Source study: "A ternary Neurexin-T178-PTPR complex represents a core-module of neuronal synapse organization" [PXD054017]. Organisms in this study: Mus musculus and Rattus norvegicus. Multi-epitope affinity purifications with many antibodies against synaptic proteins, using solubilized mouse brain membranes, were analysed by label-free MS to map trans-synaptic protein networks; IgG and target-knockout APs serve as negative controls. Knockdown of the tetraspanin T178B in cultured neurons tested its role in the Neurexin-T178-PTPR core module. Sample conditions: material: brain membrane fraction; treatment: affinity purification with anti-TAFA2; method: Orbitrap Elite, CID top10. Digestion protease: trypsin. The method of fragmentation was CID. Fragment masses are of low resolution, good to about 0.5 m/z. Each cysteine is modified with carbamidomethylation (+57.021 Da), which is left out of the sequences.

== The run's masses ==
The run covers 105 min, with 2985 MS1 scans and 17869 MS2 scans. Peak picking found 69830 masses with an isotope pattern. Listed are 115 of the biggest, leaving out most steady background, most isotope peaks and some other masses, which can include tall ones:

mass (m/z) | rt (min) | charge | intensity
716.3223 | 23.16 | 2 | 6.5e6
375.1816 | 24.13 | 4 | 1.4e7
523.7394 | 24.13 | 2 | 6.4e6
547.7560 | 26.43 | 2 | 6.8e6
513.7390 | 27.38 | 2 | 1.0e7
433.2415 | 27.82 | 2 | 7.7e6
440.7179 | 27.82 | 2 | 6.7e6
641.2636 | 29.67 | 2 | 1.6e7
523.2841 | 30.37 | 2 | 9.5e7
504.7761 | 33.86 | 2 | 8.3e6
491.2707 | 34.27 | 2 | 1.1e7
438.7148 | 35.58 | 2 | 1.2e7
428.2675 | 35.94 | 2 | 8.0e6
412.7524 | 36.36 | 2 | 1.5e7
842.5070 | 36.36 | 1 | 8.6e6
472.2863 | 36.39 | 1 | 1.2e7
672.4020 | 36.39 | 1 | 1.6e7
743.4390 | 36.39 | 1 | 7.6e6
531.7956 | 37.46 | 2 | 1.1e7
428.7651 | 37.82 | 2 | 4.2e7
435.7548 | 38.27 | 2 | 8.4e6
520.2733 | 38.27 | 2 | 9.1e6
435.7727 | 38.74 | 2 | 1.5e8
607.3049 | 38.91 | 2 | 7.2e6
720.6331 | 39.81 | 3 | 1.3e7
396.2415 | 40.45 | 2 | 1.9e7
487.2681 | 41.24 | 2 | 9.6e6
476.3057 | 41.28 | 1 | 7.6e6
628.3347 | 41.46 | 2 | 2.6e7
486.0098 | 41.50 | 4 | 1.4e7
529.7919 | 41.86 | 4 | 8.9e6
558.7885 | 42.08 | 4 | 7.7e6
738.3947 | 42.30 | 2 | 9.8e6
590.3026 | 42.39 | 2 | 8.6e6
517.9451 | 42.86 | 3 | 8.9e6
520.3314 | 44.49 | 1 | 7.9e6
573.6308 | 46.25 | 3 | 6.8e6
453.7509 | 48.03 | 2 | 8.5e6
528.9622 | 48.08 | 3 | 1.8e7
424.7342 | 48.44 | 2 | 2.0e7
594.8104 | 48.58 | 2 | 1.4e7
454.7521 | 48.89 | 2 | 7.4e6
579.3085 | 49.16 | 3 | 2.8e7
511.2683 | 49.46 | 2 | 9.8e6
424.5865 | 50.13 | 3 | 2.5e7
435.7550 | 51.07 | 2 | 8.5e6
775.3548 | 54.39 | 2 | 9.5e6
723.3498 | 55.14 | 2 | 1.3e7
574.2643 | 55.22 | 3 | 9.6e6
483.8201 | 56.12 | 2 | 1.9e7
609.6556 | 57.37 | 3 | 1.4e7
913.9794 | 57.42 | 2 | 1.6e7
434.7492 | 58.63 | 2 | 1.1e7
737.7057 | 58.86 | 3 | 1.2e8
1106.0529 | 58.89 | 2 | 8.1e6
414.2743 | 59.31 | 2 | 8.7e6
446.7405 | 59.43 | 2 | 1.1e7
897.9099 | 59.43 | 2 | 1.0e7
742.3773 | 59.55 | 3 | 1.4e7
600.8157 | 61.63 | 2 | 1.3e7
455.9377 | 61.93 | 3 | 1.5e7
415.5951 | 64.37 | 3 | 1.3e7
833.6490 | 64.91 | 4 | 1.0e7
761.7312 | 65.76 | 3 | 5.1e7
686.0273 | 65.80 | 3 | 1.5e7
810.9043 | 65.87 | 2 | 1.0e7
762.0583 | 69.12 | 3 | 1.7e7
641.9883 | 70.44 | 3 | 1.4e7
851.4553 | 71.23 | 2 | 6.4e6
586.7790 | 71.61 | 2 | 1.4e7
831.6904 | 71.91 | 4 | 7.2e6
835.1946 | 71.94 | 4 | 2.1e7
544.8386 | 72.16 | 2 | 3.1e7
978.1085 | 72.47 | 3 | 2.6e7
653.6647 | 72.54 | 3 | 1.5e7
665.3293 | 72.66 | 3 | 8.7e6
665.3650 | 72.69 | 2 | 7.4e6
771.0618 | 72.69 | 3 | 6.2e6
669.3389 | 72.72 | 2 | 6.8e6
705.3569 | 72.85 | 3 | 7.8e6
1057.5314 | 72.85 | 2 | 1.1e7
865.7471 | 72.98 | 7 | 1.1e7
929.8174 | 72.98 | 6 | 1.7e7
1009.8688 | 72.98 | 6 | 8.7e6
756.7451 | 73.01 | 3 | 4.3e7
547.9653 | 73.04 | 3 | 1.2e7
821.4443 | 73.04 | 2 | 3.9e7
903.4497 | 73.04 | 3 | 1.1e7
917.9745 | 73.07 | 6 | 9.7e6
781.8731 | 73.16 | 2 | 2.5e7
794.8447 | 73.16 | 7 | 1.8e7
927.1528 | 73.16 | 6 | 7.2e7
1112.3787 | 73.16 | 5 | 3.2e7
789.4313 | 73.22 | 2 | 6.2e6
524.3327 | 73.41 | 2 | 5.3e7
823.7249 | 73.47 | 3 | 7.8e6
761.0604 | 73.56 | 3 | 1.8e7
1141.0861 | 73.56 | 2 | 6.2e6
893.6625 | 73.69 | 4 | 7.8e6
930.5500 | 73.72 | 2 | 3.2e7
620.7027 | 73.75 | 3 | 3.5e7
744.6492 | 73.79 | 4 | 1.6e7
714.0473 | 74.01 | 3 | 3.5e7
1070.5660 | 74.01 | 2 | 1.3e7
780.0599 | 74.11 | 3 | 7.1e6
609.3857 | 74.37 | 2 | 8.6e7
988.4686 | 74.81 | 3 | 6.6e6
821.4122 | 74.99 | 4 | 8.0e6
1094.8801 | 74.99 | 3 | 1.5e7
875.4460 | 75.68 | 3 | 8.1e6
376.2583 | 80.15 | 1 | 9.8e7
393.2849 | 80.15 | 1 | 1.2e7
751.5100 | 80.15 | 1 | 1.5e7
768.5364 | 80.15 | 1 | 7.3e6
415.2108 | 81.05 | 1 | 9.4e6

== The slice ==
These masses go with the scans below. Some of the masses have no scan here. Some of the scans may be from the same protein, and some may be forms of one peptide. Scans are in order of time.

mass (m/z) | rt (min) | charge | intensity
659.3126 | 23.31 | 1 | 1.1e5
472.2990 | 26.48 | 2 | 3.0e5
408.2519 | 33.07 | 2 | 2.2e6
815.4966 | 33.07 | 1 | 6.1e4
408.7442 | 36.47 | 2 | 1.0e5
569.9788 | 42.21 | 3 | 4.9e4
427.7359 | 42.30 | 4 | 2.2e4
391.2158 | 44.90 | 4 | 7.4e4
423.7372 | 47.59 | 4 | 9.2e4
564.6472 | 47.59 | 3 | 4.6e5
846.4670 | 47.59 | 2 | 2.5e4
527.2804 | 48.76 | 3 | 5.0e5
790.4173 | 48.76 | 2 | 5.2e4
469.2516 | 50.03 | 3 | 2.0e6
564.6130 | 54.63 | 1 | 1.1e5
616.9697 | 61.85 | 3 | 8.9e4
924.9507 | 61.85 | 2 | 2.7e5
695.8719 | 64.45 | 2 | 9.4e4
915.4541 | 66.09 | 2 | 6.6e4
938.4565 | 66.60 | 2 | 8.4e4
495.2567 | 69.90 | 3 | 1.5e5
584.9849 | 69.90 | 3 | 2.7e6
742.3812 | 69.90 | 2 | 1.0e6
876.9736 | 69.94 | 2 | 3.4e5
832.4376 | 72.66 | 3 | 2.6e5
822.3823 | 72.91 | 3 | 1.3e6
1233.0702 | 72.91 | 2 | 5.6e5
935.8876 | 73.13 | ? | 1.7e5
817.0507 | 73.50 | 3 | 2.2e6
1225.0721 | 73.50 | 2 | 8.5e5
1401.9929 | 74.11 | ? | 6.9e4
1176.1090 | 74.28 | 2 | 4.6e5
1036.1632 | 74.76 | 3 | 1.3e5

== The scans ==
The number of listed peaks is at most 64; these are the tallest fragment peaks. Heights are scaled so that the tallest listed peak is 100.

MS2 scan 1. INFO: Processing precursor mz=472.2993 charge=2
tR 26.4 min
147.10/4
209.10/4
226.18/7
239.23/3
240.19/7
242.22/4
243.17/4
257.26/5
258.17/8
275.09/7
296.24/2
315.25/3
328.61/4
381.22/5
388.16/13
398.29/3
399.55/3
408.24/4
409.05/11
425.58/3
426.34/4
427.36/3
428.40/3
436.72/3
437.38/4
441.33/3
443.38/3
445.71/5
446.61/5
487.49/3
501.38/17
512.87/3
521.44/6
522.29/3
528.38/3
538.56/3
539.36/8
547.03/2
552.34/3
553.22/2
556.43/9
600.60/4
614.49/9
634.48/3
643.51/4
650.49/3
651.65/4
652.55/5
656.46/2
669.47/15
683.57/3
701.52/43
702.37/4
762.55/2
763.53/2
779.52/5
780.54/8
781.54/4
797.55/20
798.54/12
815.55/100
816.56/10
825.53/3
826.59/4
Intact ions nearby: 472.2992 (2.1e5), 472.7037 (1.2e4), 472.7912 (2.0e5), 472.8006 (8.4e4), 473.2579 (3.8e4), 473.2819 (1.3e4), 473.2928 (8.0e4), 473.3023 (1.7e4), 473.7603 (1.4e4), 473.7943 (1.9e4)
What each peak is:
147.10,y(1) +K
388.16,y(3) +LQ
501.38,y(4) +L
614.49,y(5) +I
701.52,y(6) +S
815.55,y(7) +N
443.38,b(4)
556.43,b(5) +L
669.47,b(6) +L
797.55,b(7) +Q
258.17,y(2)-17
683.57,y(6)-18
226.18,b(2)-17
426.34,b(4)-17
539.36,b(5)-17
779.52,b(7)-18
780.54,b(7)-17
702.37,y(6) 13C
781.54,b(7)-17 13C
816.56,y(7) 13C
Rank 1: KNSILLQK
Est. probability: 99%
Source protein: Potassium/sodium hyperpolarization-activated cyclic nucleotide-gated channel 1 (Hcn1, O88704)

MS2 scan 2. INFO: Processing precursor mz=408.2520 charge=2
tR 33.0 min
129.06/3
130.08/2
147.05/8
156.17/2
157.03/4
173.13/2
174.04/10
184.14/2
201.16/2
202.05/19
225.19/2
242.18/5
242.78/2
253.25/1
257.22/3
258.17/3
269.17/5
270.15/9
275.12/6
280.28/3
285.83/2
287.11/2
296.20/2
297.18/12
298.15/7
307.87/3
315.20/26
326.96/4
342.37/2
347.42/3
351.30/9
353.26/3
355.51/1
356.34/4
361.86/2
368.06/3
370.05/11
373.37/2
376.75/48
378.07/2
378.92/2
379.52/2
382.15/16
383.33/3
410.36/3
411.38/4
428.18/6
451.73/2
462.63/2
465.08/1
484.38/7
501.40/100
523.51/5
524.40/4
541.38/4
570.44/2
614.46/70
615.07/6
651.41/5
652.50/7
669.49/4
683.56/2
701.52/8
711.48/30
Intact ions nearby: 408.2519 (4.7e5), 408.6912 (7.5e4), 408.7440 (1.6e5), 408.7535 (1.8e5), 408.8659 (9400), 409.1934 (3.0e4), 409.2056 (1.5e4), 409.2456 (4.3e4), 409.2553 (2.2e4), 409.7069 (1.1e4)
Compared with scan 1, the neutral mass is about 128.09 Da lighter. The peaks in common include scan 1's y(1), y(4), y(5) and y(6). Shifted by that mass: that scan's b(4) to 315.20 (b(3) here), b(5) to 428.18 (b(4) here), b(6) to 541.38 (b(5) here), b(7) to 669.49 (b(6) here).
What each peak is:
147.05,y(1) +K
275.12,y(2) +Q
501.40,y(4) +LL
614.46,y(5) +I
701.52,y(6) +S
351.30,y(6)^2+
202.05,b(2) +NS
315.20,b(3) +I
428.18,b(4) +L
541.38,b(5) +L
669.49,b(6) +Q
129.06,y(1)-18
257.22,y(2)-18
258.17,y(2)-17
370.05,y(3)-18
484.38,y(4)-17
297.18,b(3)-18
410.36,b(4)-18
651.41,b(6)-18
652.50,b(6)-17
174.04,a(2)
287.11,a(3)
Rank 1: NSILLQK
Est. probability: 99%
Source protein: Potassium/sodium hyperpolarization-activated cyclic nucleotide-gated channel 1 (Hcn1, O88704)

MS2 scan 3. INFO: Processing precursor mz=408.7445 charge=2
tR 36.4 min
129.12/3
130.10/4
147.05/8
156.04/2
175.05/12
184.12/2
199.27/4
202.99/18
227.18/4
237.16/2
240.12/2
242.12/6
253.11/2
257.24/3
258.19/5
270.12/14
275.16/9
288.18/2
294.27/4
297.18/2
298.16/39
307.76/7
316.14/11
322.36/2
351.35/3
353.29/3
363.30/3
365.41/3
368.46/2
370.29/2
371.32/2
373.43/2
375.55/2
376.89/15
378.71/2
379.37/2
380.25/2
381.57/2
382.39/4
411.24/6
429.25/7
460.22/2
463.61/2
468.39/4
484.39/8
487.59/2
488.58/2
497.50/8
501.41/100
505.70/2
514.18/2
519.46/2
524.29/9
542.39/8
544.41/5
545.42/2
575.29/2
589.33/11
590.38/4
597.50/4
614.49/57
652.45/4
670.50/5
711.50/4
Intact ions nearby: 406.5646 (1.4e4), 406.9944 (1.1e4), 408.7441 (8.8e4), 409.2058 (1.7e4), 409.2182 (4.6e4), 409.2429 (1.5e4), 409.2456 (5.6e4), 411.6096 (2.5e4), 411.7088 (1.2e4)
Against scan 2, the neutral mass is about 0.99 Da heavier. Shared peaks include scan 2's y(1), y(2), y(4) and y(5).
What each peak is:
147.05,y(1) +K
275.16,y(2) +Q
501.41,y(4) +LL
614.49,y(5) +I
202.99,b(2) +N(+0.98)S
316.14,b(3) +I
429.25,b(4) +L
542.39,b(5) +L
670.50,b(6) +Q
129.12,y(1)-18
130.10,y(1)-17
257.24,y(2)-18
258.19,y(2)-17
370.29,y(3)-18
484.39,y(4)-17
597.50,y(5)-17
298.16,b(3)-18
411.24,b(4)-18
524.29,b(5)-18
652.45,b(6)-18
175.05,a(2)
288.18,a(3)
Rank 1: N(+0.98)SILLQK
Est. probability: 99%
Source protein: Potassium/sodium hyperpolarization-activated cyclic nucleotide-gated channel 1 (Hcn1, O88704)

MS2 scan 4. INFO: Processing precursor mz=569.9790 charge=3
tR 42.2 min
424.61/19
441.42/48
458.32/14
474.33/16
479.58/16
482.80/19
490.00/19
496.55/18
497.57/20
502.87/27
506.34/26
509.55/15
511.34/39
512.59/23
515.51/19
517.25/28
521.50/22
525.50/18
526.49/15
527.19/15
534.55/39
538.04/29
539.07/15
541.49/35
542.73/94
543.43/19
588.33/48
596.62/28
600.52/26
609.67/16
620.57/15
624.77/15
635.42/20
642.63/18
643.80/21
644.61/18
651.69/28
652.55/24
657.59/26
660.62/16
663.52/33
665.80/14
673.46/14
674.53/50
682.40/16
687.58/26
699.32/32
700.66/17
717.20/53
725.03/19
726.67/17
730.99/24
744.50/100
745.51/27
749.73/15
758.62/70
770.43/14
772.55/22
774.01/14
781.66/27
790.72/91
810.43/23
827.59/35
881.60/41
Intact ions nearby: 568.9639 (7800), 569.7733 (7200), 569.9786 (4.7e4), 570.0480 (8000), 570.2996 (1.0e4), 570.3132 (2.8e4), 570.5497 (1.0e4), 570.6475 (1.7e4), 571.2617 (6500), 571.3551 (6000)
What each peak is:
517.25,y(5)
588.33,y(6) +A
687.58,y(7) +V
744.50,y(8) +G
881.60,y(9) +H
441.42,y(9)^2+
635.42,y(12)^2+ +FIQ
717.20,y(13)^2+ +Y
790.72,y(14)^2+ +M(+15.99)
699.32,b(5)
827.59,b(6) +Q
482.80,b(7)^2+ +H
511.34,b(8)^2+ +G
624.77,b(11)^2+ +VAG
674.53,b(12)^2+ +V
730.99,b(13)^2+ +I
781.66,b(14)^2+ or y(14)-18^2+
745.51,y(8) 13C
Rank 1: KM(+15.99)YFIQHGVAGVITK
Est. probability: 99%
Source protein: Potassium/sodium hyperpolarization-activated cyclic nucleotide-gated channel 1 (Hcn1, O88704)

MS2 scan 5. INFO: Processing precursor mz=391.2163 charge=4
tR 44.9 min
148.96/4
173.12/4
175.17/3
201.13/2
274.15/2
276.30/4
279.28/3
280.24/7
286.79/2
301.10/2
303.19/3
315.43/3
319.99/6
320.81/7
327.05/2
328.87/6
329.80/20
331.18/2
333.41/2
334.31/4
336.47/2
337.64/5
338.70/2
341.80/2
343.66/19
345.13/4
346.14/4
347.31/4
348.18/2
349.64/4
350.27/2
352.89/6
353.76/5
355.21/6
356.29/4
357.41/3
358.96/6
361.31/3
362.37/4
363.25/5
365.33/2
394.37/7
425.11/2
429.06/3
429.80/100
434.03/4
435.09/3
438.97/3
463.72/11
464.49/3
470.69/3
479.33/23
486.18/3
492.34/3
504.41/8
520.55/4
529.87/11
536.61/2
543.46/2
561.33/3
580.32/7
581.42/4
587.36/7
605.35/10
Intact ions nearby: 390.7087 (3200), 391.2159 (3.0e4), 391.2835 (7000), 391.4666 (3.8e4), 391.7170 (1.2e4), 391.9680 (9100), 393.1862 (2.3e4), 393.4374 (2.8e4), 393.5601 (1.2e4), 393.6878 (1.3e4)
What each peak is:
175.17,y(1) +R
429.80,y(7)^2+
479.33,y(8)^2+ +V
529.87,y(9)^2+ +T
605.35,b(5)
343.66,b(6)-18^2+
Rank 1: RAFETVAIDRLDR
Est. probability: 50%
Also possible: RAFETVALDRLDR - 50%
Leucine and isoleucine cannot be told apart here.
Source protein: Potassium/sodium hyperpolarization-activated cyclic nucleotide-gated channel 1 (Hcn1, O88704) (or a close relative)

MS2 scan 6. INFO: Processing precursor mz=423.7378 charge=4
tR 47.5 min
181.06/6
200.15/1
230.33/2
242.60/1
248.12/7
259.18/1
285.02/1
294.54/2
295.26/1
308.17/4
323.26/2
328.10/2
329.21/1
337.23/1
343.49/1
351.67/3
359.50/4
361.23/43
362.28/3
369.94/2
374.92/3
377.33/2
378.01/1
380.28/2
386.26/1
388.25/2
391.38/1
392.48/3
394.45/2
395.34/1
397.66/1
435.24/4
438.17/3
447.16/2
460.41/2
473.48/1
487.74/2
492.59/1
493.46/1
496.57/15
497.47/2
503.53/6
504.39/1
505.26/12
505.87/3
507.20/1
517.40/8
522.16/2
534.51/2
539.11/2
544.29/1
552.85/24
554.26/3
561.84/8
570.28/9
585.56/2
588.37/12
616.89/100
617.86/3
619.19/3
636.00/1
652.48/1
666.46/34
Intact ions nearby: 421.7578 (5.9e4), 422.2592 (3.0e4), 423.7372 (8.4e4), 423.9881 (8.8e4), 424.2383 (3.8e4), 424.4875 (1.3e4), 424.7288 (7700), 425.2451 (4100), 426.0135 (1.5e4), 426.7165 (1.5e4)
Relative to scan 4, the neutral mass is about 15.99 Da lighter. Shared peaks include that scan's y(5) and y(6). Shifted by that mass, divided by the ion's charge: that scan's b(11)^2+ to 616.89, b(12)^2+ to 666.46.
What each peak is:
248.12,y(2) +TK
361.23,y(3) +I
460.41,y(4) +V
517.40,y(5) +G
588.37,y(6) +A
505.26,y(10)^2+
561.84,y(11)^2+ +I
570.28,b(4)
616.89,b(11)^2+
666.46,b(12)^2+ +V
496.57,y(10)-18^2+
552.85,b(9)^2+ or y(11)-18^2+
362.28,y(3) 13C
Rank 1: KMYFIQHGVAGVITK
Est. probability: 99%
Source protein: Potassium/sodium hyperpolarization-activated cyclic nucleotide-gated channel 1 (Hcn1, O88704)

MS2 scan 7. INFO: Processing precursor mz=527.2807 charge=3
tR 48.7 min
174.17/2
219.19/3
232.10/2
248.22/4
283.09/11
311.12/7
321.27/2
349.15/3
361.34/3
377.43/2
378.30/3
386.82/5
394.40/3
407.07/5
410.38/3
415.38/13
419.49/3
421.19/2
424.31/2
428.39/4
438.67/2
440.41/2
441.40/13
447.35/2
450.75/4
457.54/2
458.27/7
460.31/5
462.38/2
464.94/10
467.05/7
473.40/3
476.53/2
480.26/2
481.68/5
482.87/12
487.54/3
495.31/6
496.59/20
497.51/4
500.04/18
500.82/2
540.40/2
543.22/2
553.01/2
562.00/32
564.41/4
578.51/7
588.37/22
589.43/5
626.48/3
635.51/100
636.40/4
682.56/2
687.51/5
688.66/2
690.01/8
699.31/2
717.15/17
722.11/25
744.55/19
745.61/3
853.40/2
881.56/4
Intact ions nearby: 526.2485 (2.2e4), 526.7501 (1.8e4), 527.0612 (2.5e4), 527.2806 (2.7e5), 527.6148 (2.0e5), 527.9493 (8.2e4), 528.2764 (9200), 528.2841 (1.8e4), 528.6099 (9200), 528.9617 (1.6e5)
Relative to scan 4, this peptide measures about 128.09 Da lighter. Recurring here: that scan's y(6), y(7), y(8), y(9), y(9)^2+, y(12)^2+ and y(13)^2+. Moved by the same mass, divided by the ion's charge: scan 4's b(6) to 699.31 (b(5) here), b(8)^2+ to 447.35 (b(7)^2+ here).
What each peak is:
248.22,y(2) +TK
361.34,y(3) +I
460.31,y(4) +V
588.37,y(6) +AG
687.51,y(7) +V
744.55,y(8) +G
881.56,y(9) +H
441.40,y(9)^2+
562.00,y(11)^2+ +IQ
635.51,y(12)^2+ +F
717.15,y(13)^2+ +Y
311.12,b(2) +M(+15.99)Y
458.27,b(3) +F
699.31,b(5) +IQ
447.35,b(7)^2+ +HG
283.09,a(2)
496.59,b(8)^2+ or y(10)-18^2+
589.43,y(6) 13C
688.66,y(7) 13C
745.61,y(8) 13C
Rank 1: M(+15.99)YFIQHGVAGVITK
Est. probability: 99%
Source protein: Potassium/sodium hyperpolarization-activated cyclic nucleotide-gated channel 1 (Hcn1, O88704)

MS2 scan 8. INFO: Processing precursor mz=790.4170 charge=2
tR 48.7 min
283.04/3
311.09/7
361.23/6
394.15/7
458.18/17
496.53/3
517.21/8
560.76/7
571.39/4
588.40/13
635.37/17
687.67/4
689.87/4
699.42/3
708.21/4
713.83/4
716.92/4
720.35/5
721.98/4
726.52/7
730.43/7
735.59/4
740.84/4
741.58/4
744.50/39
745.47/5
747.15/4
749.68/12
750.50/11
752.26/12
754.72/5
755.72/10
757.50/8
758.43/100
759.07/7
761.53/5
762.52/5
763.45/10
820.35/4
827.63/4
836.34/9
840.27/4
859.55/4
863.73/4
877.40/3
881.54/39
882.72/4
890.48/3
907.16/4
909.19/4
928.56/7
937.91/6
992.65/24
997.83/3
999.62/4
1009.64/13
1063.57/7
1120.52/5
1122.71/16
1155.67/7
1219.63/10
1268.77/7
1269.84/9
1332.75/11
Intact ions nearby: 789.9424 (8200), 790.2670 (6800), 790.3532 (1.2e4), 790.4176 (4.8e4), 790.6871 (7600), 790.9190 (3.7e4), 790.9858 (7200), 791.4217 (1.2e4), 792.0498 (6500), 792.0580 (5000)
Same neutral mass as scan 7, in a different charge state and at about the same time. Shared peaks include scan 7's b(3), b(5), y(3), y(6), y(8), y(9), y(12)^2+ and y(13)^2+.
What each peak is:
361.23,y(3) +ITK
588.40,y(6) +AGV
744.50,y(8) +GV
881.54,y(9) +H
1009.64,y(10) +Q
1122.71,y(11) +I
1269.84,y(12) +F
635.37,y(12)^2+
716.92,y(13)^2+ +Y
311.09,b(2) +M(+15.99)Y
458.18,b(3) +F
699.42,b(5) +IQ
836.34,b(6) +H
1063.57,b(9) +GVA
1120.52,b(10) +G
1219.63,b(11) +V
1332.75,b(12) +I
726.52,y(8)-18
992.65,b(8) or y(10)-17
745.47,y(8) 13C
882.72,y(9) 13C
Rank 1: M(+15.99)YFIQHGVAGVITK
Est. probability: 99%
Source protein: Potassium/sodium hyperpolarization-activated cyclic nucleotide-gated channel 1 (Hcn1, O88704)

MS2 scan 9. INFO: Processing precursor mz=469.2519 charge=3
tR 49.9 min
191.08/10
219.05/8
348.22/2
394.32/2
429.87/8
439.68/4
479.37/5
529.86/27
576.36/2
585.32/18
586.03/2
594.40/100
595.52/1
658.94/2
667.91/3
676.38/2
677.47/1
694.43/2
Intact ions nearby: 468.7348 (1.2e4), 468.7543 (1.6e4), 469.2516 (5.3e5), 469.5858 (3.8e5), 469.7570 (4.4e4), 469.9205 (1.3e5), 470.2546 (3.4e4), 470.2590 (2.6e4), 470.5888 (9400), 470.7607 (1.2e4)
What each peak is:
429.87,y(7)^2+
479.37,y(8)^2+ +V
529.86,y(9)^2+ +T
594.40,y(10)^2+ +E
667.91,y(11)^2+ +F
219.05,b(2) +AF
348.22,b(3) +E
585.32,y(10)-18^2+
191.08,a(2)
Rank 1: AFETVAIDRLDR
Est. probability: 50%
Also possible: AFETVALDRLDR - 50%
Leucine and isoleucine cannot be told apart here.
Source protein: Potassium/sodium hyperpolarization-activated cyclic nucleotide-gated channel 1 (Hcn1, O88704) (or a close relative)

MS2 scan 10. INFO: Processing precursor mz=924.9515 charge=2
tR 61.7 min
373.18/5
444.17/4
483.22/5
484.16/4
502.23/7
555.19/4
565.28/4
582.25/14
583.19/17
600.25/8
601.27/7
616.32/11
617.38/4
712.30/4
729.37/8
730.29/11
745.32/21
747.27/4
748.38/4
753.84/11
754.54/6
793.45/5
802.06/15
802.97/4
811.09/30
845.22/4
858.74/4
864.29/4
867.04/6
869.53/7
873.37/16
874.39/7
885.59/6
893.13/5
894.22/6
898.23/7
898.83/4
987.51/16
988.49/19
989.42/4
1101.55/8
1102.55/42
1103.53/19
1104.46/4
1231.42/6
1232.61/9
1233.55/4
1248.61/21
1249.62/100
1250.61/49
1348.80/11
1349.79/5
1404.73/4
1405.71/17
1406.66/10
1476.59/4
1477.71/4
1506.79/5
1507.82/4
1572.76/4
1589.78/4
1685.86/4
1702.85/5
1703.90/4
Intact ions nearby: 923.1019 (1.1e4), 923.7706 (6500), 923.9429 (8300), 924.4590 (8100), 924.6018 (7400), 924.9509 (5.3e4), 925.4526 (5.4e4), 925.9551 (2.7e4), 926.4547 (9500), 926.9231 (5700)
What each peak is:
373.18,y(3) +ILK
502.23,y(4) +E
616.32,y(5) +N
745.32,y(6) +E
873.37,y(7) +Q
987.51,y(8) +N
1102.55,y(9) +N(+0.98)
1249.62,y(10) +F
1348.80,y(11) +V
1405.71,y(12) +G
1506.79,y(13) +T
753.84,y(13)^2+
811.09,y(14)^2+ +N
444.17,b(4)
600.25,b(6) +GV
747.27,b(7) +F
1104.46,b(10) +N(+0.98)NQ
1233.55,b(11) +E
1476.59,b(13) +NE
1589.78,b(14) +I
1702.85,b(15) +L
1232.61,y(10)-17
802.06,y(14)-18^2+
483.22,b(5)-18
582.25,b(6)-18
583.19,b(6)-17
729.37,b(7)-18
730.29,b(7)-17
1572.76,b(14)-17
1685.86,b(15)-17
617.38,y(5) 13C
874.39,y(7) 13C
1103.53,y(9) 13C
1250.61,y(10) 13C
1349.79,y(11) 13C
1406.66,y(12) 13C
1477.71,b(13) 13C
1507.82,y(13) 13C
1703.90,b(15) 13C
Rank 1: DLNTGVFN(+0.98)NQENEILK
Est. probability: 60%
Also possible: DLNTGVFNN(+0.98)QENEILK - 25%; DLNTGVFNNQ(+0.98)ENEILK - 15%
Positional isomers that this scan does not fully resolve.
Source protein: Potassium/sodium hyperpolarization-activated cyclic nucleotide-gated channel 1 (Hcn1, O88704)

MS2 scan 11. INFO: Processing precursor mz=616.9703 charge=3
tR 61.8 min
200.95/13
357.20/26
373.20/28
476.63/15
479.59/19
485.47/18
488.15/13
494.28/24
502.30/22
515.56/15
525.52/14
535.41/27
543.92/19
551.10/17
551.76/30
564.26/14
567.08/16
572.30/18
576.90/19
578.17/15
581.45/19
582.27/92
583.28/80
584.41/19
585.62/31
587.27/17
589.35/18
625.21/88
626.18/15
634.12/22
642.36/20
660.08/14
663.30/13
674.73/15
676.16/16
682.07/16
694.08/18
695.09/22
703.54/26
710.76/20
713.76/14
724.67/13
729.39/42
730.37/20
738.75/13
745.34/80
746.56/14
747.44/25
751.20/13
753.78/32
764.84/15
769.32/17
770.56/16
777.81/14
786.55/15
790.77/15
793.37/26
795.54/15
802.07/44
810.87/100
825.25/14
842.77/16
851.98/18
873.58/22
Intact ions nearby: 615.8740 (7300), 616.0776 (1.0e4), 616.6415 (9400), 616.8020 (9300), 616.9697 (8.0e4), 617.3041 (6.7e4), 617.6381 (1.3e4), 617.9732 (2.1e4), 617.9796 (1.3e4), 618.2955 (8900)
What each peak is:
373.20,y(3) +ILK
502.30,y(4) +E
745.34,y(6) +EN
873.58,y(7) +Q
494.28,y(8)^2+ +N
551.76,y(9)^2+ +N(+0.98)
625.21,y(10)^2+ +F
703.54,y(12)^2+ +GV
753.78,y(13)^2+ +T
810.87,y(14)^2+ +N
747.44,b(7)
738.75,b(13)^2+
795.54,b(14)^2+ +I
851.98,b(15)^2+ +L
582.27,b(6)-18
729.39,b(7)-18
674.73,y(11)^2+ or b(12)^2+
730.37,b(7)-18 13C
Rank 1: DLNTGVFN(+0.98)NQENEILK
Est. probability: 60%
Also possible: DLNTGVFNN(+0.98)QENEILK - 20%; DLNTGVFNNQ(+0.98)ENEILK - 10%; DLNTGVFNNQEN(+0.98)EILK - 5%
Positional isomers that this scan does not fully resolve.
Source protein: Potassium/sodium hyperpolarization-activated cyclic nucleotide-gated channel 1 (Hcn1, O88704)

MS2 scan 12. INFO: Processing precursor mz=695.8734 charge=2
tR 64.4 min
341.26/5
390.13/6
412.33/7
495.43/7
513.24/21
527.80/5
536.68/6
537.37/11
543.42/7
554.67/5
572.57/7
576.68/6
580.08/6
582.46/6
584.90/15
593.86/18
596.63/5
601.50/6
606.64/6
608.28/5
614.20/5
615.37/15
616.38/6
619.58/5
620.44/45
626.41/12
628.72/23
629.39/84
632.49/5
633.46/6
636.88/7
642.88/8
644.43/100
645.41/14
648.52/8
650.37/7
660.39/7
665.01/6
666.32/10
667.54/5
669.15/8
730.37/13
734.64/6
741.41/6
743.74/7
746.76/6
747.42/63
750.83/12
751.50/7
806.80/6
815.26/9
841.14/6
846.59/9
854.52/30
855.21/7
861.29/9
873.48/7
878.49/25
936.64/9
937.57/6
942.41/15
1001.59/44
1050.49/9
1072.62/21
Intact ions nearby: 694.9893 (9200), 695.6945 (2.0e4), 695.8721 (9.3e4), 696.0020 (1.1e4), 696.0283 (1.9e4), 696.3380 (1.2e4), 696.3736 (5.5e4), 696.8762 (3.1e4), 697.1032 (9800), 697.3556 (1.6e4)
What each peak is:
390.13,y(4)
537.37,y(5) +F
650.37,y(6) +L
747.42,y(7) +P
878.49,y(8) +M
1050.49,y(10) +AT
341.26,b(3) +KLV
412.33,b(4) +A
513.24,b(5) +T
644.43,b(6) +M
741.41,b(7) +P
854.52,b(8) +L
1001.59,b(9) +F
1072.62,b(10) +A
593.86,b(11)^2+ +N
629.39,b(12)^2+ +A
730.37,y(7)-17
861.29,y(8)-17
495.43,b(5)-18
626.41,b(6)-18
645.41,b(6) 13C
Rank 1: KLVATMPLFANAD
Est. probability: 99%
Source protein: Potassium/sodium hyperpolarization-activated cyclic nucleotide-gated channel 1 (Hcn1, O88704)

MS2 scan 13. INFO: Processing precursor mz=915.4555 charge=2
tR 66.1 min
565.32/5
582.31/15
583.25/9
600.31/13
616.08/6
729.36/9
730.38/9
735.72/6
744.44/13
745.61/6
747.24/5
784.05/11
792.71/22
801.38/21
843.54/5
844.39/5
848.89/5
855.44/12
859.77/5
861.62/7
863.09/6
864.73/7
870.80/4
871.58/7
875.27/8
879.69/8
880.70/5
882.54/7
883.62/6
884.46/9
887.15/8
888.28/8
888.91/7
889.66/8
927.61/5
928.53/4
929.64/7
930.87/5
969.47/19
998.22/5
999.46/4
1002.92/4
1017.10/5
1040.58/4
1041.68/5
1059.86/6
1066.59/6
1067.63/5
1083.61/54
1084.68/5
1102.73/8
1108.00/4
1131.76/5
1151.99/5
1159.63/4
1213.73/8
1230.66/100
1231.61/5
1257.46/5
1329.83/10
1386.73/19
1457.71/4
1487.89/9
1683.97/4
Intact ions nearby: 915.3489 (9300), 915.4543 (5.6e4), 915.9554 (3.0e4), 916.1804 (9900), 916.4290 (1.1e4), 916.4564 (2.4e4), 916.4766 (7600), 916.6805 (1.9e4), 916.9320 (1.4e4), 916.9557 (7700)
What each peak is:
855.44,y(7)
969.47,y(8) +N
1083.61,y(9) +N
1230.66,y(10) +F
1329.83,y(11) +V
1386.73,y(12) +G
1487.89,y(13) +T
744.44,y(13)^2+
801.38,y(14)^2+ +N
600.31,b(6)
1457.71,b(13)
1683.97,b(15) +IL
1066.59,y(9)-17
582.31,b(6)-18
729.36,b(7)-18
730.38,b(7)-17
843.54,b(8)-18
1067.63,y(9)-17 13C
1084.68,y(9) 13C
1231.61,y(10) 13C
Rank 1: DLNTGVFNNQE(-18.01)NEILK
Est. probability: 55%
Also possible: DLNTGVFNNQENE(-18.01)ILK - 25%; other - 20%
Positional isomers that this scan does not fully resolve.
Source protein: Potassium/sodium hyperpolarization-activated cyclic nucleotide-gated channel 1 (Hcn1, O88704), if the peptide is right

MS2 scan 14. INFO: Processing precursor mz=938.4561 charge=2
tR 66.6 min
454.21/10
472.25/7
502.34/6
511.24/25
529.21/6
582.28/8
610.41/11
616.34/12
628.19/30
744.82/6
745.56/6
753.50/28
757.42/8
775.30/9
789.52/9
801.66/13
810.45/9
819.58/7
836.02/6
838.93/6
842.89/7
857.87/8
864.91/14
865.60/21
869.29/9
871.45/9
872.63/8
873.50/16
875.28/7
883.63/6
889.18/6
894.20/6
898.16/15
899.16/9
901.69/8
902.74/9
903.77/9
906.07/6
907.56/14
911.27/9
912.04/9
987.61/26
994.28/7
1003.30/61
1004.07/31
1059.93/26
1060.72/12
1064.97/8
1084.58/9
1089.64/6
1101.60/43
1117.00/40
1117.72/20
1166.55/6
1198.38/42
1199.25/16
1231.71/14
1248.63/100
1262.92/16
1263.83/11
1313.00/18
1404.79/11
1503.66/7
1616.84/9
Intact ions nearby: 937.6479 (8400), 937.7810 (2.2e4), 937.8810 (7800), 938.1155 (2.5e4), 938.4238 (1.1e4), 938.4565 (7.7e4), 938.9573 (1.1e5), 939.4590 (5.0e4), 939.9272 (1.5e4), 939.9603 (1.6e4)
What each peak is:
502.34,y(4)
616.34,y(5) +N
745.56,y(6) +E
873.50,y(7) +Q
987.61,y(8) +N
1101.60,y(9) +N
1248.63,y(10) +F
1404.79,y(12) +GV
753.50,y(13)^2+ +T
810.45,y(14)^2+ +N
472.25,b(4)
529.21,b(5) +G
628.19,b(6) +V
775.30,b(7) +F
889.18,b(8) +N
1003.30,b(9) +N
1503.66,b(13)
1616.84,b(14) +I
1084.58,y(9)-17
1231.71,y(10)-17
801.66,y(14)-18^2+
454.21,b(4)-18
511.24,b(5)-18
610.41,b(6)-18
757.42,b(7)-18
871.45,b(8)-18
Rank 1: (+27.99)-DLNTGVFNNQENEILK
Est. probability: 80%
Also possible: other - 20%
Source protein: Potassium/sodium hyperpolarization-activated cyclic nucleotide-gated channel 1 (Hcn1, O88704), if the peptide is right

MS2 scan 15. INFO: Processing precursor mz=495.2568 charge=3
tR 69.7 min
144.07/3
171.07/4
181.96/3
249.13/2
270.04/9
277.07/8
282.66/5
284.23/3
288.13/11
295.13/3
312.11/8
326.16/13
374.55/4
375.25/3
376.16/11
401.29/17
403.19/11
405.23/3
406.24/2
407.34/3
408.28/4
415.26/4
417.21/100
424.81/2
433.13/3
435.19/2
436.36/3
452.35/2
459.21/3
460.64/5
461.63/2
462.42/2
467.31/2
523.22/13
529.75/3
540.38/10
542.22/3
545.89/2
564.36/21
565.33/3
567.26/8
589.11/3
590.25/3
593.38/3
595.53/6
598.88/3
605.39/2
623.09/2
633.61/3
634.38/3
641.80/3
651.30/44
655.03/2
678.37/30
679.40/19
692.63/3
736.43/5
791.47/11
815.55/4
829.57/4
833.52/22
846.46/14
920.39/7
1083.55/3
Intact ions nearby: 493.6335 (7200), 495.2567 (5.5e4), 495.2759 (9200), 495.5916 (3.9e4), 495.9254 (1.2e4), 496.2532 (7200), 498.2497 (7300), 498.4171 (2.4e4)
What each peak is:
288.13,y(2) +IR
401.29,y(3) +I
564.36,y(4) +Y
282.66,y(4)^2+
679.40,y(5) +D
736.43,y(6) +G
833.52,y(7) +P
417.21,y(7)^2+
277.07,b(2) +FE
376.16,b(3) +V
523.22,b(4) +F
651.30,b(5) +Q
326.16,b(5)^2+
403.19,b(7)^2+ +PG
920.39,b(8) +D
1083.55,b(9) +Y
542.22,b(9)^2+
598.88,b(10)^2+ +I
249.13,a(2)
565.33,y(4) 13C
Rank 1: FEVFQPGDYIIR
Est. probability: 99%
Source protein: Potassium/sodium hyperpolarization-activated cyclic nucleotide-gated channel 1 (Hcn1, O88704) (or a close relative)

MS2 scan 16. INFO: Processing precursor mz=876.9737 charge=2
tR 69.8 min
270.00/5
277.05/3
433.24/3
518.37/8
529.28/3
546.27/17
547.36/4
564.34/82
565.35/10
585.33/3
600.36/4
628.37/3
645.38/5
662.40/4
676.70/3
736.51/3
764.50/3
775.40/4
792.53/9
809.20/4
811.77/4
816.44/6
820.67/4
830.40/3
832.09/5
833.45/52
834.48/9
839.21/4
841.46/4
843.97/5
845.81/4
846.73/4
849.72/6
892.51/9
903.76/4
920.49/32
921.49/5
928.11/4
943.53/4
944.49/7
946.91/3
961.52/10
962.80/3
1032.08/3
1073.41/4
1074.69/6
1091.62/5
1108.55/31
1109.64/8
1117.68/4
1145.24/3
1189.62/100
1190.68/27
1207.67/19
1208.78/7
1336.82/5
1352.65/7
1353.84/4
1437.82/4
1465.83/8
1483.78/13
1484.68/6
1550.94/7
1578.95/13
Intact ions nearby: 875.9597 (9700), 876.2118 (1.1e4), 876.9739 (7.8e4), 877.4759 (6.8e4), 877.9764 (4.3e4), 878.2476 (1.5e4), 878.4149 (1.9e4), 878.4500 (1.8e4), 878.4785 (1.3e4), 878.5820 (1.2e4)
Relative to scan 15, this peptide measures about 269.18 Da heavier. Shared peaks include that scan's y(4), y(6) and y(7). Moved by the same mass: that scan's b(2) to 546.27 (b(4) here), b(3) to 645.38 (b(5) here), b(4) to 792.53 (b(6) here), b(5) to 920.49 (b(7) here), b(8) to 1189.62 (b(10) here).
What each peak is:
564.34,y(4)
736.51,y(6) +GD
833.45,y(7) +P
961.52,y(8) +Q
1108.55,y(9) +F
1207.67,y(10) +V
1336.82,y(11) +E
1483.78,y(12) +F
820.67,y(13)^2+ +R
546.27,b(4)
645.38,b(5) +V
792.53,b(6) +F
920.49,b(7) +Q
1074.69,b(9) +PG
1189.62,b(10) +D
1352.65,b(11) +Y
1465.83,b(12) +I
1578.95,b(13) +I
662.40,y(5)-17
816.44,y(7)-17
943.53,y(8)-18
944.49,y(8)-17
1091.62,y(9)-17
529.28,b(4)-17
628.37,b(5)-17
775.40,b(6)-17
518.37,a(4)
764.50,a(6)
892.51,a(7)
1437.82,a(12)
1550.94,a(13)
565.35,y(4) 13C
834.48,y(7) 13C
921.49,b(7) 13C
1109.64,y(9) 13C
1208.78,y(10) 13C
1353.84,b(11) 13C
1484.68,y(12) 13C
Rank 1: LRFEVFQPGDYIIR
Est. probability: 99%
Source protein: Potassium/sodium hyperpolarization-activated cyclic nucleotide-gated channel 1 (Hcn1, O88704) (or a close relative)

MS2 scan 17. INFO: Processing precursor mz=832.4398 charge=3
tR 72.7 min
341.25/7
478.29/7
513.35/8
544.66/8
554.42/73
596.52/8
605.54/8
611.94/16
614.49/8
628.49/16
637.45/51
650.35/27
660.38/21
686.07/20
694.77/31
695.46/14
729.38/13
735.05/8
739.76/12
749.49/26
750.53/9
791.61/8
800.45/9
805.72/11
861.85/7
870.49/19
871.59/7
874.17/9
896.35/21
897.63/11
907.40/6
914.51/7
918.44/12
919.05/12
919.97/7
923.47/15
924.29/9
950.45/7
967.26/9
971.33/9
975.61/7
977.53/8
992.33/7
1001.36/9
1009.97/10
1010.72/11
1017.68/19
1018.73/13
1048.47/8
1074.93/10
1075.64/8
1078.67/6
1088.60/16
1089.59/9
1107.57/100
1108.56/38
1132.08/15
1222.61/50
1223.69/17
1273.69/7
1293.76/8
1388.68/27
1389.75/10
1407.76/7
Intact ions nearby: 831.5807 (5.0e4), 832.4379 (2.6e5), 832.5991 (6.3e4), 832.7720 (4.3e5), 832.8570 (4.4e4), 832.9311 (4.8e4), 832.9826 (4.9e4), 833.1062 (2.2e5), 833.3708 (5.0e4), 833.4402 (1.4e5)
What each peak is:
478.29,y(4)
650.35,y(6) +TA
749.49,y(7) +V
896.35,y(8) +F
1107.57,y(10) +PN
554.42,y(10)^2+
1222.61,y(11) +D
611.94,y(11)^2+
1293.76,y(12) +A
1407.76,y(13) +N
739.76,y(14)^2+ +A
918.44,y(17)^2+ +PLF
341.25,b(3) +KLV
513.35,b(5) +AT
660.38,b(6) +M(+15.99)
870.49,b(8) +PL
1017.68,b(9) +F
1088.60,b(10) +A
544.66,b(10)^2+
1273.69,b(12) +NA
637.45,b(12)^2+
1388.68,b(13) +D
694.77,b(13)^2+
800.45,b(15)^2+ +PN
874.17,b(16)^2+ +F
923.47,b(17)^2+ +V
1009.97,b(19)^2+ +TA
1074.93,b(20)^2+ +M
1132.08,b(21)^2+ +L
628.49,b(12)-18^2+
686.07,b(13)-18^2+
791.61,b(15)-18^2+
914.51,b(17)-18^2+
729.38,a(7)
750.53,y(7) 13C
871.59,b(8) 13C
1018.73,b(9) 13C
1108.56,y(10) 13C
1223.69,y(11) 13C
1389.75,b(13) 13C
Rank 1: KLVATM(+15.99)PLFANADPNFVTAMLSK
Est. probability: 99%
Source protein: Potassium/sodium hyperpolarization-activated cyclic nucleotide-gated channel 1 (Hcn1, O88704)

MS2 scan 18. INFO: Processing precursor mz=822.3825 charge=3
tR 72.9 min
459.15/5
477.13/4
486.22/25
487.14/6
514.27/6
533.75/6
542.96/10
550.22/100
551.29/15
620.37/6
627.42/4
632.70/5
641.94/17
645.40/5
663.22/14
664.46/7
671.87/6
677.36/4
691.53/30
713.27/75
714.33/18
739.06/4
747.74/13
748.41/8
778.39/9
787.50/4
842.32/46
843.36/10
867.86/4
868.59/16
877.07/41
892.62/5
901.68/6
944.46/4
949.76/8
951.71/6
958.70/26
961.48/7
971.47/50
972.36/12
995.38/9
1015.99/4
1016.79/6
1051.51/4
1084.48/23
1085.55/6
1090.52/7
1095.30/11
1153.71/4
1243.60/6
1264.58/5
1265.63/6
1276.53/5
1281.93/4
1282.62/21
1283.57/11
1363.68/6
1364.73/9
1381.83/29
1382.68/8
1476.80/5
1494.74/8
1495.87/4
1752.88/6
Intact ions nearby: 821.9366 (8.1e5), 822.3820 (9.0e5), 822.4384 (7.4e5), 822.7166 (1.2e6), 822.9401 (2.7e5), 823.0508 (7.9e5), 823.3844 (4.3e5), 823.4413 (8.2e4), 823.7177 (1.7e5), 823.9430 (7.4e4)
What each peak is:
550.22,y(4)
713.27,y(5) +Y
842.32,y(6) +E
971.47,y(7) +E
486.22,y(7)^2+
1084.48,y(8) +L
542.96,y(8)^2+
787.50,y(12)^2+
951.71,y(15)^2+ +VDN
995.38,y(16)^2+ +S
1051.51,y(17)^2+ +L
1095.30,y(18)^2+ +S
663.22,b(6)
778.39,b(7) +D
1282.62,b(11)
641.94,b(11)^2+
1381.83,b(12) +V
691.53,b(12)^2+
1494.74,b(13) +L
747.74,b(13)^2+
1752.88,b(15) +EE
877.07,b(15)^2+
958.70,b(16)^2+ +Y
645.40,b(6)-18
1264.58,b(11)-18
1265.63,b(11)-17
1363.68,b(12)-18
1476.80,b(13)-18
739.06,b(13)-18^2+
867.86,b(15)-18^2+
551.29,y(4) 13C
714.33,y(5) 13C
843.36,y(6) 13C
972.36,y(7) 13C
1085.55,y(8) 13C
1283.57,b(11) 13C
1382.68,b(12) 13C
1495.87,b(13) 13C
Rank 1: LYSLSVDNFNEVLEEYPM(+15.99)MR
Est. probability: 50%
Also possible: LYSLSVDNFNEVLEEYPMM(+15.99)R - 45%
Positional isomers that this scan does not fully resolve.
Source protein: Potassium/sodium hyperpolarization-activated cyclic nucleotide-gated channel 1 (Hcn1, O88704) (or a close relative)

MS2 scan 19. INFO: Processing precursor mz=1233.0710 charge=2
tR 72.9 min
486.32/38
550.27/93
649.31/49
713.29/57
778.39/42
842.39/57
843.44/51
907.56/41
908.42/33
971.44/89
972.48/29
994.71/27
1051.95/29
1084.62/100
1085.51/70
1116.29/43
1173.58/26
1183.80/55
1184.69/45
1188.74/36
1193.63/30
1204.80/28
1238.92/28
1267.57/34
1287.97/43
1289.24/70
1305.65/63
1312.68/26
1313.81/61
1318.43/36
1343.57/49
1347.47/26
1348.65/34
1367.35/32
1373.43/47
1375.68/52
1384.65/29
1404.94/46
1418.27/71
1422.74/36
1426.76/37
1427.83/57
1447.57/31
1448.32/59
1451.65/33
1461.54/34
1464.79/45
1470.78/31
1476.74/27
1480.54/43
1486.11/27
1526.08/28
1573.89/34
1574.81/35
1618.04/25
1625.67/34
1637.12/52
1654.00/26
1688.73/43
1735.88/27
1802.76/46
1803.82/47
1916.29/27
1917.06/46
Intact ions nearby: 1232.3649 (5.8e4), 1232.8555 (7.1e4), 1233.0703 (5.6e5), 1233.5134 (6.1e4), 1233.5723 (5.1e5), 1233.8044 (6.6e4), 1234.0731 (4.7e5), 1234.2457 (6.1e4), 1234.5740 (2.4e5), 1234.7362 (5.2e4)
What each peak is:
550.27,y(4)
713.29,y(5) +Y
842.39,y(6) +E
971.44,y(7) +E
1084.62,y(8) +L
1312.68,y(10) +EV
1426.76,y(11) +N
1573.89,y(12) +F
1802.76,y(14) +DN
1051.95,y(17)^2+ +LSV
778.39,b(7)
1476.74,b(13)-18
1735.88,b(15)-17
972.48,y(7) 13C
1085.51,y(8) 13C
1574.81,y(12) 13C
1803.82,y(14) 13C
Rank 1: LYSLSVDNFNEVLEEYPMM(+15.99)R
Est. probability: 50%
Also possible: LYSLSVDNFNEVLEEYPM(+15.99)MR - 45%
Positional isomers that this scan does not fully resolve.
Source protein: Potassium/sodium hyperpolarization-activated cyclic nucleotide-gated channel 1 (Hcn1, O88704) (or a close relative)

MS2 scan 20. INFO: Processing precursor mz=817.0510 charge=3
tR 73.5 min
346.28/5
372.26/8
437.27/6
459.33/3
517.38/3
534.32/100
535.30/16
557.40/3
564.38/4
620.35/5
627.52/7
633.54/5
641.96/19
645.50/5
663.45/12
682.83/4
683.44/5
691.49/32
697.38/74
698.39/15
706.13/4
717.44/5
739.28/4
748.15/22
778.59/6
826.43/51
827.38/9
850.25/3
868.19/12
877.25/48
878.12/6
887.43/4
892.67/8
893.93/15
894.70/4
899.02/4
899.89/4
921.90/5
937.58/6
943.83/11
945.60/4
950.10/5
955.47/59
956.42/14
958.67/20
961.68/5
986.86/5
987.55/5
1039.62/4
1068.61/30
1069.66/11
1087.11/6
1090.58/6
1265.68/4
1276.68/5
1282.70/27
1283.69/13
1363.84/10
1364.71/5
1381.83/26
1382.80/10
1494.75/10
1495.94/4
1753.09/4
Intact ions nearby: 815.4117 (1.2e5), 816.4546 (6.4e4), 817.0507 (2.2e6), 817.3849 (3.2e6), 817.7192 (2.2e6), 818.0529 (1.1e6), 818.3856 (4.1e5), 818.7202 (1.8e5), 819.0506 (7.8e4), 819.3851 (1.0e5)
What each peak is:
437.27,y(3) +MMR
534.32,y(4) +P
697.38,y(5) +Y
826.43,y(6) +E
955.47,y(7) +E
1068.61,y(8) +L
706.13,y(11)^2+ +NEV
893.93,y(14)^2+ +DNF
943.83,y(15)^2+ +V
986.86,y(16)^2+ +S
1087.11,y(18)^2+ +SL
564.38,b(5)
663.45,b(6) +V
778.59,b(7) +D
1039.62,b(9) +NF
1282.70,b(11) +NE
641.96,b(11)^2+
1381.83,b(12) +V
691.49,b(12)^2+
1494.75,b(13) +L
748.15,b(13)^2+
877.25,b(15)^2+ +EE
958.67,b(16)^2+ +Y
517.38,y(4)-17
346.28,b(3)-18
459.33,b(4)-18
645.50,b(6)-18
1265.68,b(11)-17
868.19,b(15)-18^2+
535.30,y(4) 13C
698.39,y(5) 13C
827.38,y(6) 13C
956.42,y(7) 13C
1069.66,y(8) 13C
1283.69,b(11) 13C
1382.80,b(12) 13C
1495.94,b(13) 13C
Rank 1: LYSLSVDNFNEVLEEYPMMR
Est. probability: 99%
Source protein: Potassium/sodium hyperpolarization-activated cyclic nucleotide-gated channel 1 (Hcn1, O88704) (or a close relative)

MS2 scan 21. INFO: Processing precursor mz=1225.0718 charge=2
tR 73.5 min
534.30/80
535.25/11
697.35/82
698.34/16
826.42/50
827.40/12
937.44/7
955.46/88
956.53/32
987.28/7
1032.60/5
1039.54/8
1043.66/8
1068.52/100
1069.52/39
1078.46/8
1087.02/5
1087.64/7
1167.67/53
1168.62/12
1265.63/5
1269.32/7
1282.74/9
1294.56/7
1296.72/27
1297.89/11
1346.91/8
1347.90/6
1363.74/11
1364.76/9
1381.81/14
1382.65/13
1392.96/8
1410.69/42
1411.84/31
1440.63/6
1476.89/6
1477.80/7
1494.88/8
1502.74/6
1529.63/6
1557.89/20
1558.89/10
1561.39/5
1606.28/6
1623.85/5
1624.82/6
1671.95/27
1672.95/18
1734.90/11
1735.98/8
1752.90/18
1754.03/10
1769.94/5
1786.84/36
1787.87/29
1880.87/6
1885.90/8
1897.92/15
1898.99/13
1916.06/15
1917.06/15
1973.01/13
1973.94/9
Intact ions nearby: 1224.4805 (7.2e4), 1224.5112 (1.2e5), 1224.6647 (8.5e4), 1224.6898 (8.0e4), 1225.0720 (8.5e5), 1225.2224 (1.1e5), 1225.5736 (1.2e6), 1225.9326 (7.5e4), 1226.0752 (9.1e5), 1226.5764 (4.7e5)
The same neutral mass as scan 20, at another charge and at about the same time. The peaks in common include that scan's b(13), y(4), y(5), y(6), y(7), y(8), y(16)^2+ and y(18)^2+.
What each peak is:
534.30,y(4)
697.35,y(5) +Y
826.42,y(6) +E
955.46,y(7) +E
1068.52,y(8) +L
1167.67,y(9) +V
1296.72,y(10) +E
1410.69,y(11) +N
1557.89,y(12) +F
1671.95,y(13) +N
1786.84,y(14) +D
1885.90,y(15) +V
1973.01,y(16) +S
987.28,y(16)^2+
1043.66,y(17)^2+ +L
1087.02,y(18)^2+ +S
1039.54,b(9)
1282.74,b(11) +NE
1381.81,b(12) +V
1494.88,b(13) +L
1623.85,b(14) +E
1752.90,b(15) +E
1916.06,b(16) +Y
937.44,y(7)-18
1769.94,y(14)-17
1265.63,b(11)-17
1363.74,b(12)-18
1476.89,b(13)-18
1477.80,b(13)-17
1734.90,b(15)-18
1897.92,b(16)-18
535.25,y(4) 13C
698.34,y(5) 13C
827.40,y(6) 13C
956.53,y(7) 13C
1069.52,y(8) 13C
1297.89,y(10) 13C
1364.76,b(12)-18 13C
1382.65,b(12) 13C
1411.84,y(11) 13C
1558.89,y(12) 13C
1624.82,b(14) 13C
1672.95,y(13) 13C
1754.03,b(15) 13C
1787.87,y(14) 13C
1898.99,b(16)-18 13C
1917.06,b(16) 13C
1973.94,y(16) 13C
Rank 1: LYSLSVDNFNEVLEEYPMMR
Est. probability: 99%
Source protein: Potassium/sodium hyperpolarization-activated cyclic nucleotide-gated channel 1 (Hcn1, O88704) (or a close relative)

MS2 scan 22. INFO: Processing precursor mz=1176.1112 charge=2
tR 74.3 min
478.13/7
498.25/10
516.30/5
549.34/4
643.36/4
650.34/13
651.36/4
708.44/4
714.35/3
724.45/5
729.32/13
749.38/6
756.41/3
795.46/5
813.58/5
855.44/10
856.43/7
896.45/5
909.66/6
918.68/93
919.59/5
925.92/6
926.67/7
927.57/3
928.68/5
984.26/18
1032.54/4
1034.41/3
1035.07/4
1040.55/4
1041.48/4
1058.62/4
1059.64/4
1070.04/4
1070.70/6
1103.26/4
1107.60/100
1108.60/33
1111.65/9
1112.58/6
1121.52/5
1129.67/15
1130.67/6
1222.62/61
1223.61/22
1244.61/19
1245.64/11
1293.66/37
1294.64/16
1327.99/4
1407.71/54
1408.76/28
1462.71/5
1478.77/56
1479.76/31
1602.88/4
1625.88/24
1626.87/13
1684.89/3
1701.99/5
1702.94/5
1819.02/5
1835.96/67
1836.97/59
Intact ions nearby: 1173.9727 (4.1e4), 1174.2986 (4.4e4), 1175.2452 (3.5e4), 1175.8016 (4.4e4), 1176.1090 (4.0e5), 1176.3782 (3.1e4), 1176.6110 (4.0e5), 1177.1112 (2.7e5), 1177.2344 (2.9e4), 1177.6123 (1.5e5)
Relative to scan 17, the neutral mass is about 144.09 Da lighter. The peaks in common include scan 17's y(6), y(7), y(8), y(10), y(11), y(12), y(13) and y(17)^2+. Shifted by that mass: scan 17's b(6) to 516.30 (b(5) here), b(12) to 1129.67 (b(11) here), b(13) to 1244.61 (b(12) here).
What each peak is:
549.34,y(5)
650.34,y(6) +T
749.38,y(7) +V
896.45,y(8) +F
1107.60,y(10) +PN
1222.62,y(11) +D
1293.66,y(12) +A
1407.71,y(13) +N
1478.77,y(14) +A
1625.88,y(15) +F
813.58,y(15)^2+
1835.96,y(17) +PL
918.68,y(17)^2+
984.26,y(18)^2+ +M
1070.04,y(20)^2+ +AT
516.30,b(5)
1058.62,b(10)
1129.67,b(11) +A
1244.61,b(12) +D
1602.88,b(15) +PNF
1701.99,b(16) +V
1819.02,y(17)-17
498.25,b(5)-18
708.44,b(7)-18
855.44,b(8)-18
926.67,b(9)-18
1040.55,b(10)-18
1041.48,b(10)-17
1111.65,b(11)-18
1684.89,b(16)-17
651.36,y(6) 13C
927.57,b(9)-18 13C
1108.60,y(10) 13C
1130.67,b(11) 13C
1223.61,y(11) 13C
1245.64,b(12) 13C
1294.64,y(12) 13C
1408.76,y(13) 13C
1479.76,y(14) 13C
1626.87,y(15) 13C
1702.94,b(16) 13C
1836.97,y(17) 13C
Rank 1: LVATMPLFANADPNFVTAMLSK
Est. probability: 99%
Source protein: Potassium/sodium hyperpolarization-activated cyclic nucleotide-gated channel 1 (Hcn1, O88704)

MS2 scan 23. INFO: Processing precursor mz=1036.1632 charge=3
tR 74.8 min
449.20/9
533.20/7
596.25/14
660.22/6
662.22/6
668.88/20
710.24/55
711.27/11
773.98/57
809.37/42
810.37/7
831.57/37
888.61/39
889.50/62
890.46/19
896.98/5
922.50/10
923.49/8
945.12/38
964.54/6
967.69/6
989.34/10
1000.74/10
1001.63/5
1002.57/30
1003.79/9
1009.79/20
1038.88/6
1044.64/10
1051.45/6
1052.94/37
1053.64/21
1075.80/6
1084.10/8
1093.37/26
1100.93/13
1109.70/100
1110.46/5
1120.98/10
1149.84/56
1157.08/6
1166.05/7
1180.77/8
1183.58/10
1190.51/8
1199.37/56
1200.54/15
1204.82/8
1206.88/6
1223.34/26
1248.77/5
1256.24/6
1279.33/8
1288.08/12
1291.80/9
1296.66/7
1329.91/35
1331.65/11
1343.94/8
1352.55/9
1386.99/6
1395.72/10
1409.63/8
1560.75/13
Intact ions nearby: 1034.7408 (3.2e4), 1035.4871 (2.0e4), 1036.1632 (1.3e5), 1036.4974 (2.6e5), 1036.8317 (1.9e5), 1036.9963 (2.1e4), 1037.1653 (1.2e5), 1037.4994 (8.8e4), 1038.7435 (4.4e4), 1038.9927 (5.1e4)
What each peak is:
449.20,y(3) +NCR
596.25,y(4) +F
710.24,y(5) +N
809.37,y(6) +V
922.50,y(7) +I
1051.45,y(8) +E
668.88,y(10)^2+ +RE
773.98,y(12)^2+ +PL
831.57,y(13)^2+ +D
888.61,y(14)^2+ +N
945.12,y(15)^2+ +L
1009.79,y(16)^2+ +E
1052.94,y(17)^2+ +S
1109.70,y(18)^2+ +L
1166.05,y(19)^2+ +I
1223.34,y(20)^2+ +N
1288.08,y(21)^2+ +E
1352.55,y(22)^2+ +E
1409.63,y(23)^2+ +D
989.34,y(24)^3+ +F
533.20,b(4)
662.22,b(5) +E
889.50,b(7) +NI
1002.57,b(8) +L
1331.65,b(11) +SEL
1560.75,b(13) +ND
1093.37,b(18)^2+
1149.84,b(19)^2+ +I
1199.37,b(20)^2+ +V
1256.24,b(21)^2+ +N
1329.91,b(22)^2+ +F
1386.99,b(23)^2+ +N
1000.74,y(16)-18^2+
1157.08,y(19)-18^2+
1084.10,b(18)-18^2+
711.27,y(5) 13C
810.37,y(6) 13C
890.46,b(7) 13C
923.49,y(7) 13C
Rank 1: (+27.99)-IFDEENILSELNDPLREEIVNFNCR
Est. probability: 90%
Source protein: Potassium/sodium hyperpolarization-activated cyclic nucleotide-gated channel 1 (Hcn1, O88704)

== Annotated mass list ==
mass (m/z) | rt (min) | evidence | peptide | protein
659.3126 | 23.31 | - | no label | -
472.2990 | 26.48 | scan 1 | KNSILLQK | Hcn1
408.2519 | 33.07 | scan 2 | NSILLQK | Hcn1
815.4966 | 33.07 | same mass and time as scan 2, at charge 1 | NSILLQK | Hcn1
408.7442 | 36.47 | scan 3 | N(+0.98)SILLQK | Hcn1
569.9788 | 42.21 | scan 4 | KM(+15.99)YFIQHGVAGVITK | Hcn1
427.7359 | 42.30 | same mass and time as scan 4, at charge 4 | KM(+15.99)YFIQHGVAGVITK | Hcn1
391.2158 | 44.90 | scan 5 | RAFETVAIDRLDR (I or L uncertain) | Hcn1 (or a close relative)
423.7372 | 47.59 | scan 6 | KMYFIQHGVAGVITK | Hcn1
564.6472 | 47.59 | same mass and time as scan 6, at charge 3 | KMYFIQHGVAGVITK | Hcn1
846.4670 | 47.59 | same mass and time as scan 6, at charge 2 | KMYFIQHGVAGVITK | Hcn1
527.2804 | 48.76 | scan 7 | M(+15.99)YFIQHGVAGVITK | Hcn1
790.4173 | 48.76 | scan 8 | M(+15.99)YFIQHGVAGVITK | Hcn1
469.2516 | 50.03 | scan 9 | AFETVAIDRLDR (I or L uncertain) | Hcn1 (or a close relative)
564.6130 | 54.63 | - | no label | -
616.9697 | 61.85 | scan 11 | DLNTGVFN(+0.98)NQENEILK (site uncertain) | Hcn1
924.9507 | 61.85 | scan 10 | DLNTGVFN(+0.98)NQENEILK (site uncertain) | Hcn1
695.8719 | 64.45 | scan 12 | KLVATMPLFANAD | Hcn1
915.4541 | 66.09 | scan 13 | DLNTGVFNNQE(-18.01)NEILK (uncertain) | Hcn1, if the peptide is right
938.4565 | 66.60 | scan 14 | (+27.99)-DLNTGVFNNQENEILK (uncertain) | Hcn1, if the peptide is right
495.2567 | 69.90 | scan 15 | FEVFQPGDYIIR | Hcn1 (or a close relative)
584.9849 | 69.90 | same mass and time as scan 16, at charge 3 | LRFEVFQPGDYIIR | Hcn1 (or a close relative)
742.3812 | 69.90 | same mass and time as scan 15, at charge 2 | FEVFQPGDYIIR | Hcn1 (or a close relative)
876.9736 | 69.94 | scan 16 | LRFEVFQPGDYIIR | Hcn1 (or a close relative)
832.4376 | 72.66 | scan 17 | KLVATM(+15.99)PLFANADPNFVTAMLSK | Hcn1
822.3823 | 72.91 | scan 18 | LYSLSVDNFNEVLEEYPM(+15.99)MR (site uncertain) | Hcn1 (or a close relative)
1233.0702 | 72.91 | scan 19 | LYSLSVDNFNEVLEEYPMM(+15.99)R (site uncertain) | Hcn1 (or a close relative)
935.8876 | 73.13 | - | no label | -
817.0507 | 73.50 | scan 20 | LYSLSVDNFNEVLEEYPMMR | Hcn1 (or a close relative)
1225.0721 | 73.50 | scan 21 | LYSLSVDNFNEVLEEYPMMR | Hcn1 (or a close relative)
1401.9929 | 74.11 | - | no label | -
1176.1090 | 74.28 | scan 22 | LVATMPLFANADPNFVTAMLSK | Hcn1
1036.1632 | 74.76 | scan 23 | (+27.99)-IFDEENILSELNDPLREEIVNFNCR | Hcn1

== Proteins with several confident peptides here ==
- Scans 1, 2, 3, 4, 5, 6, 7, 8, 9, 10, 11, 12, 15, 16, 17, 18, 19, 20, 21, 22 and 23: 14 peptides of Potassium/sodium hyperpolarization-activated cyclic nucleotide-gated channel 1 (Hcn1, O88704). These scans cover residues 432-493, 500-514, 550-582, 586-593 and 597-612 of its 910 residues. 5 of the peptides could also come from a close relative. Scans 13 and 14 may belong here too.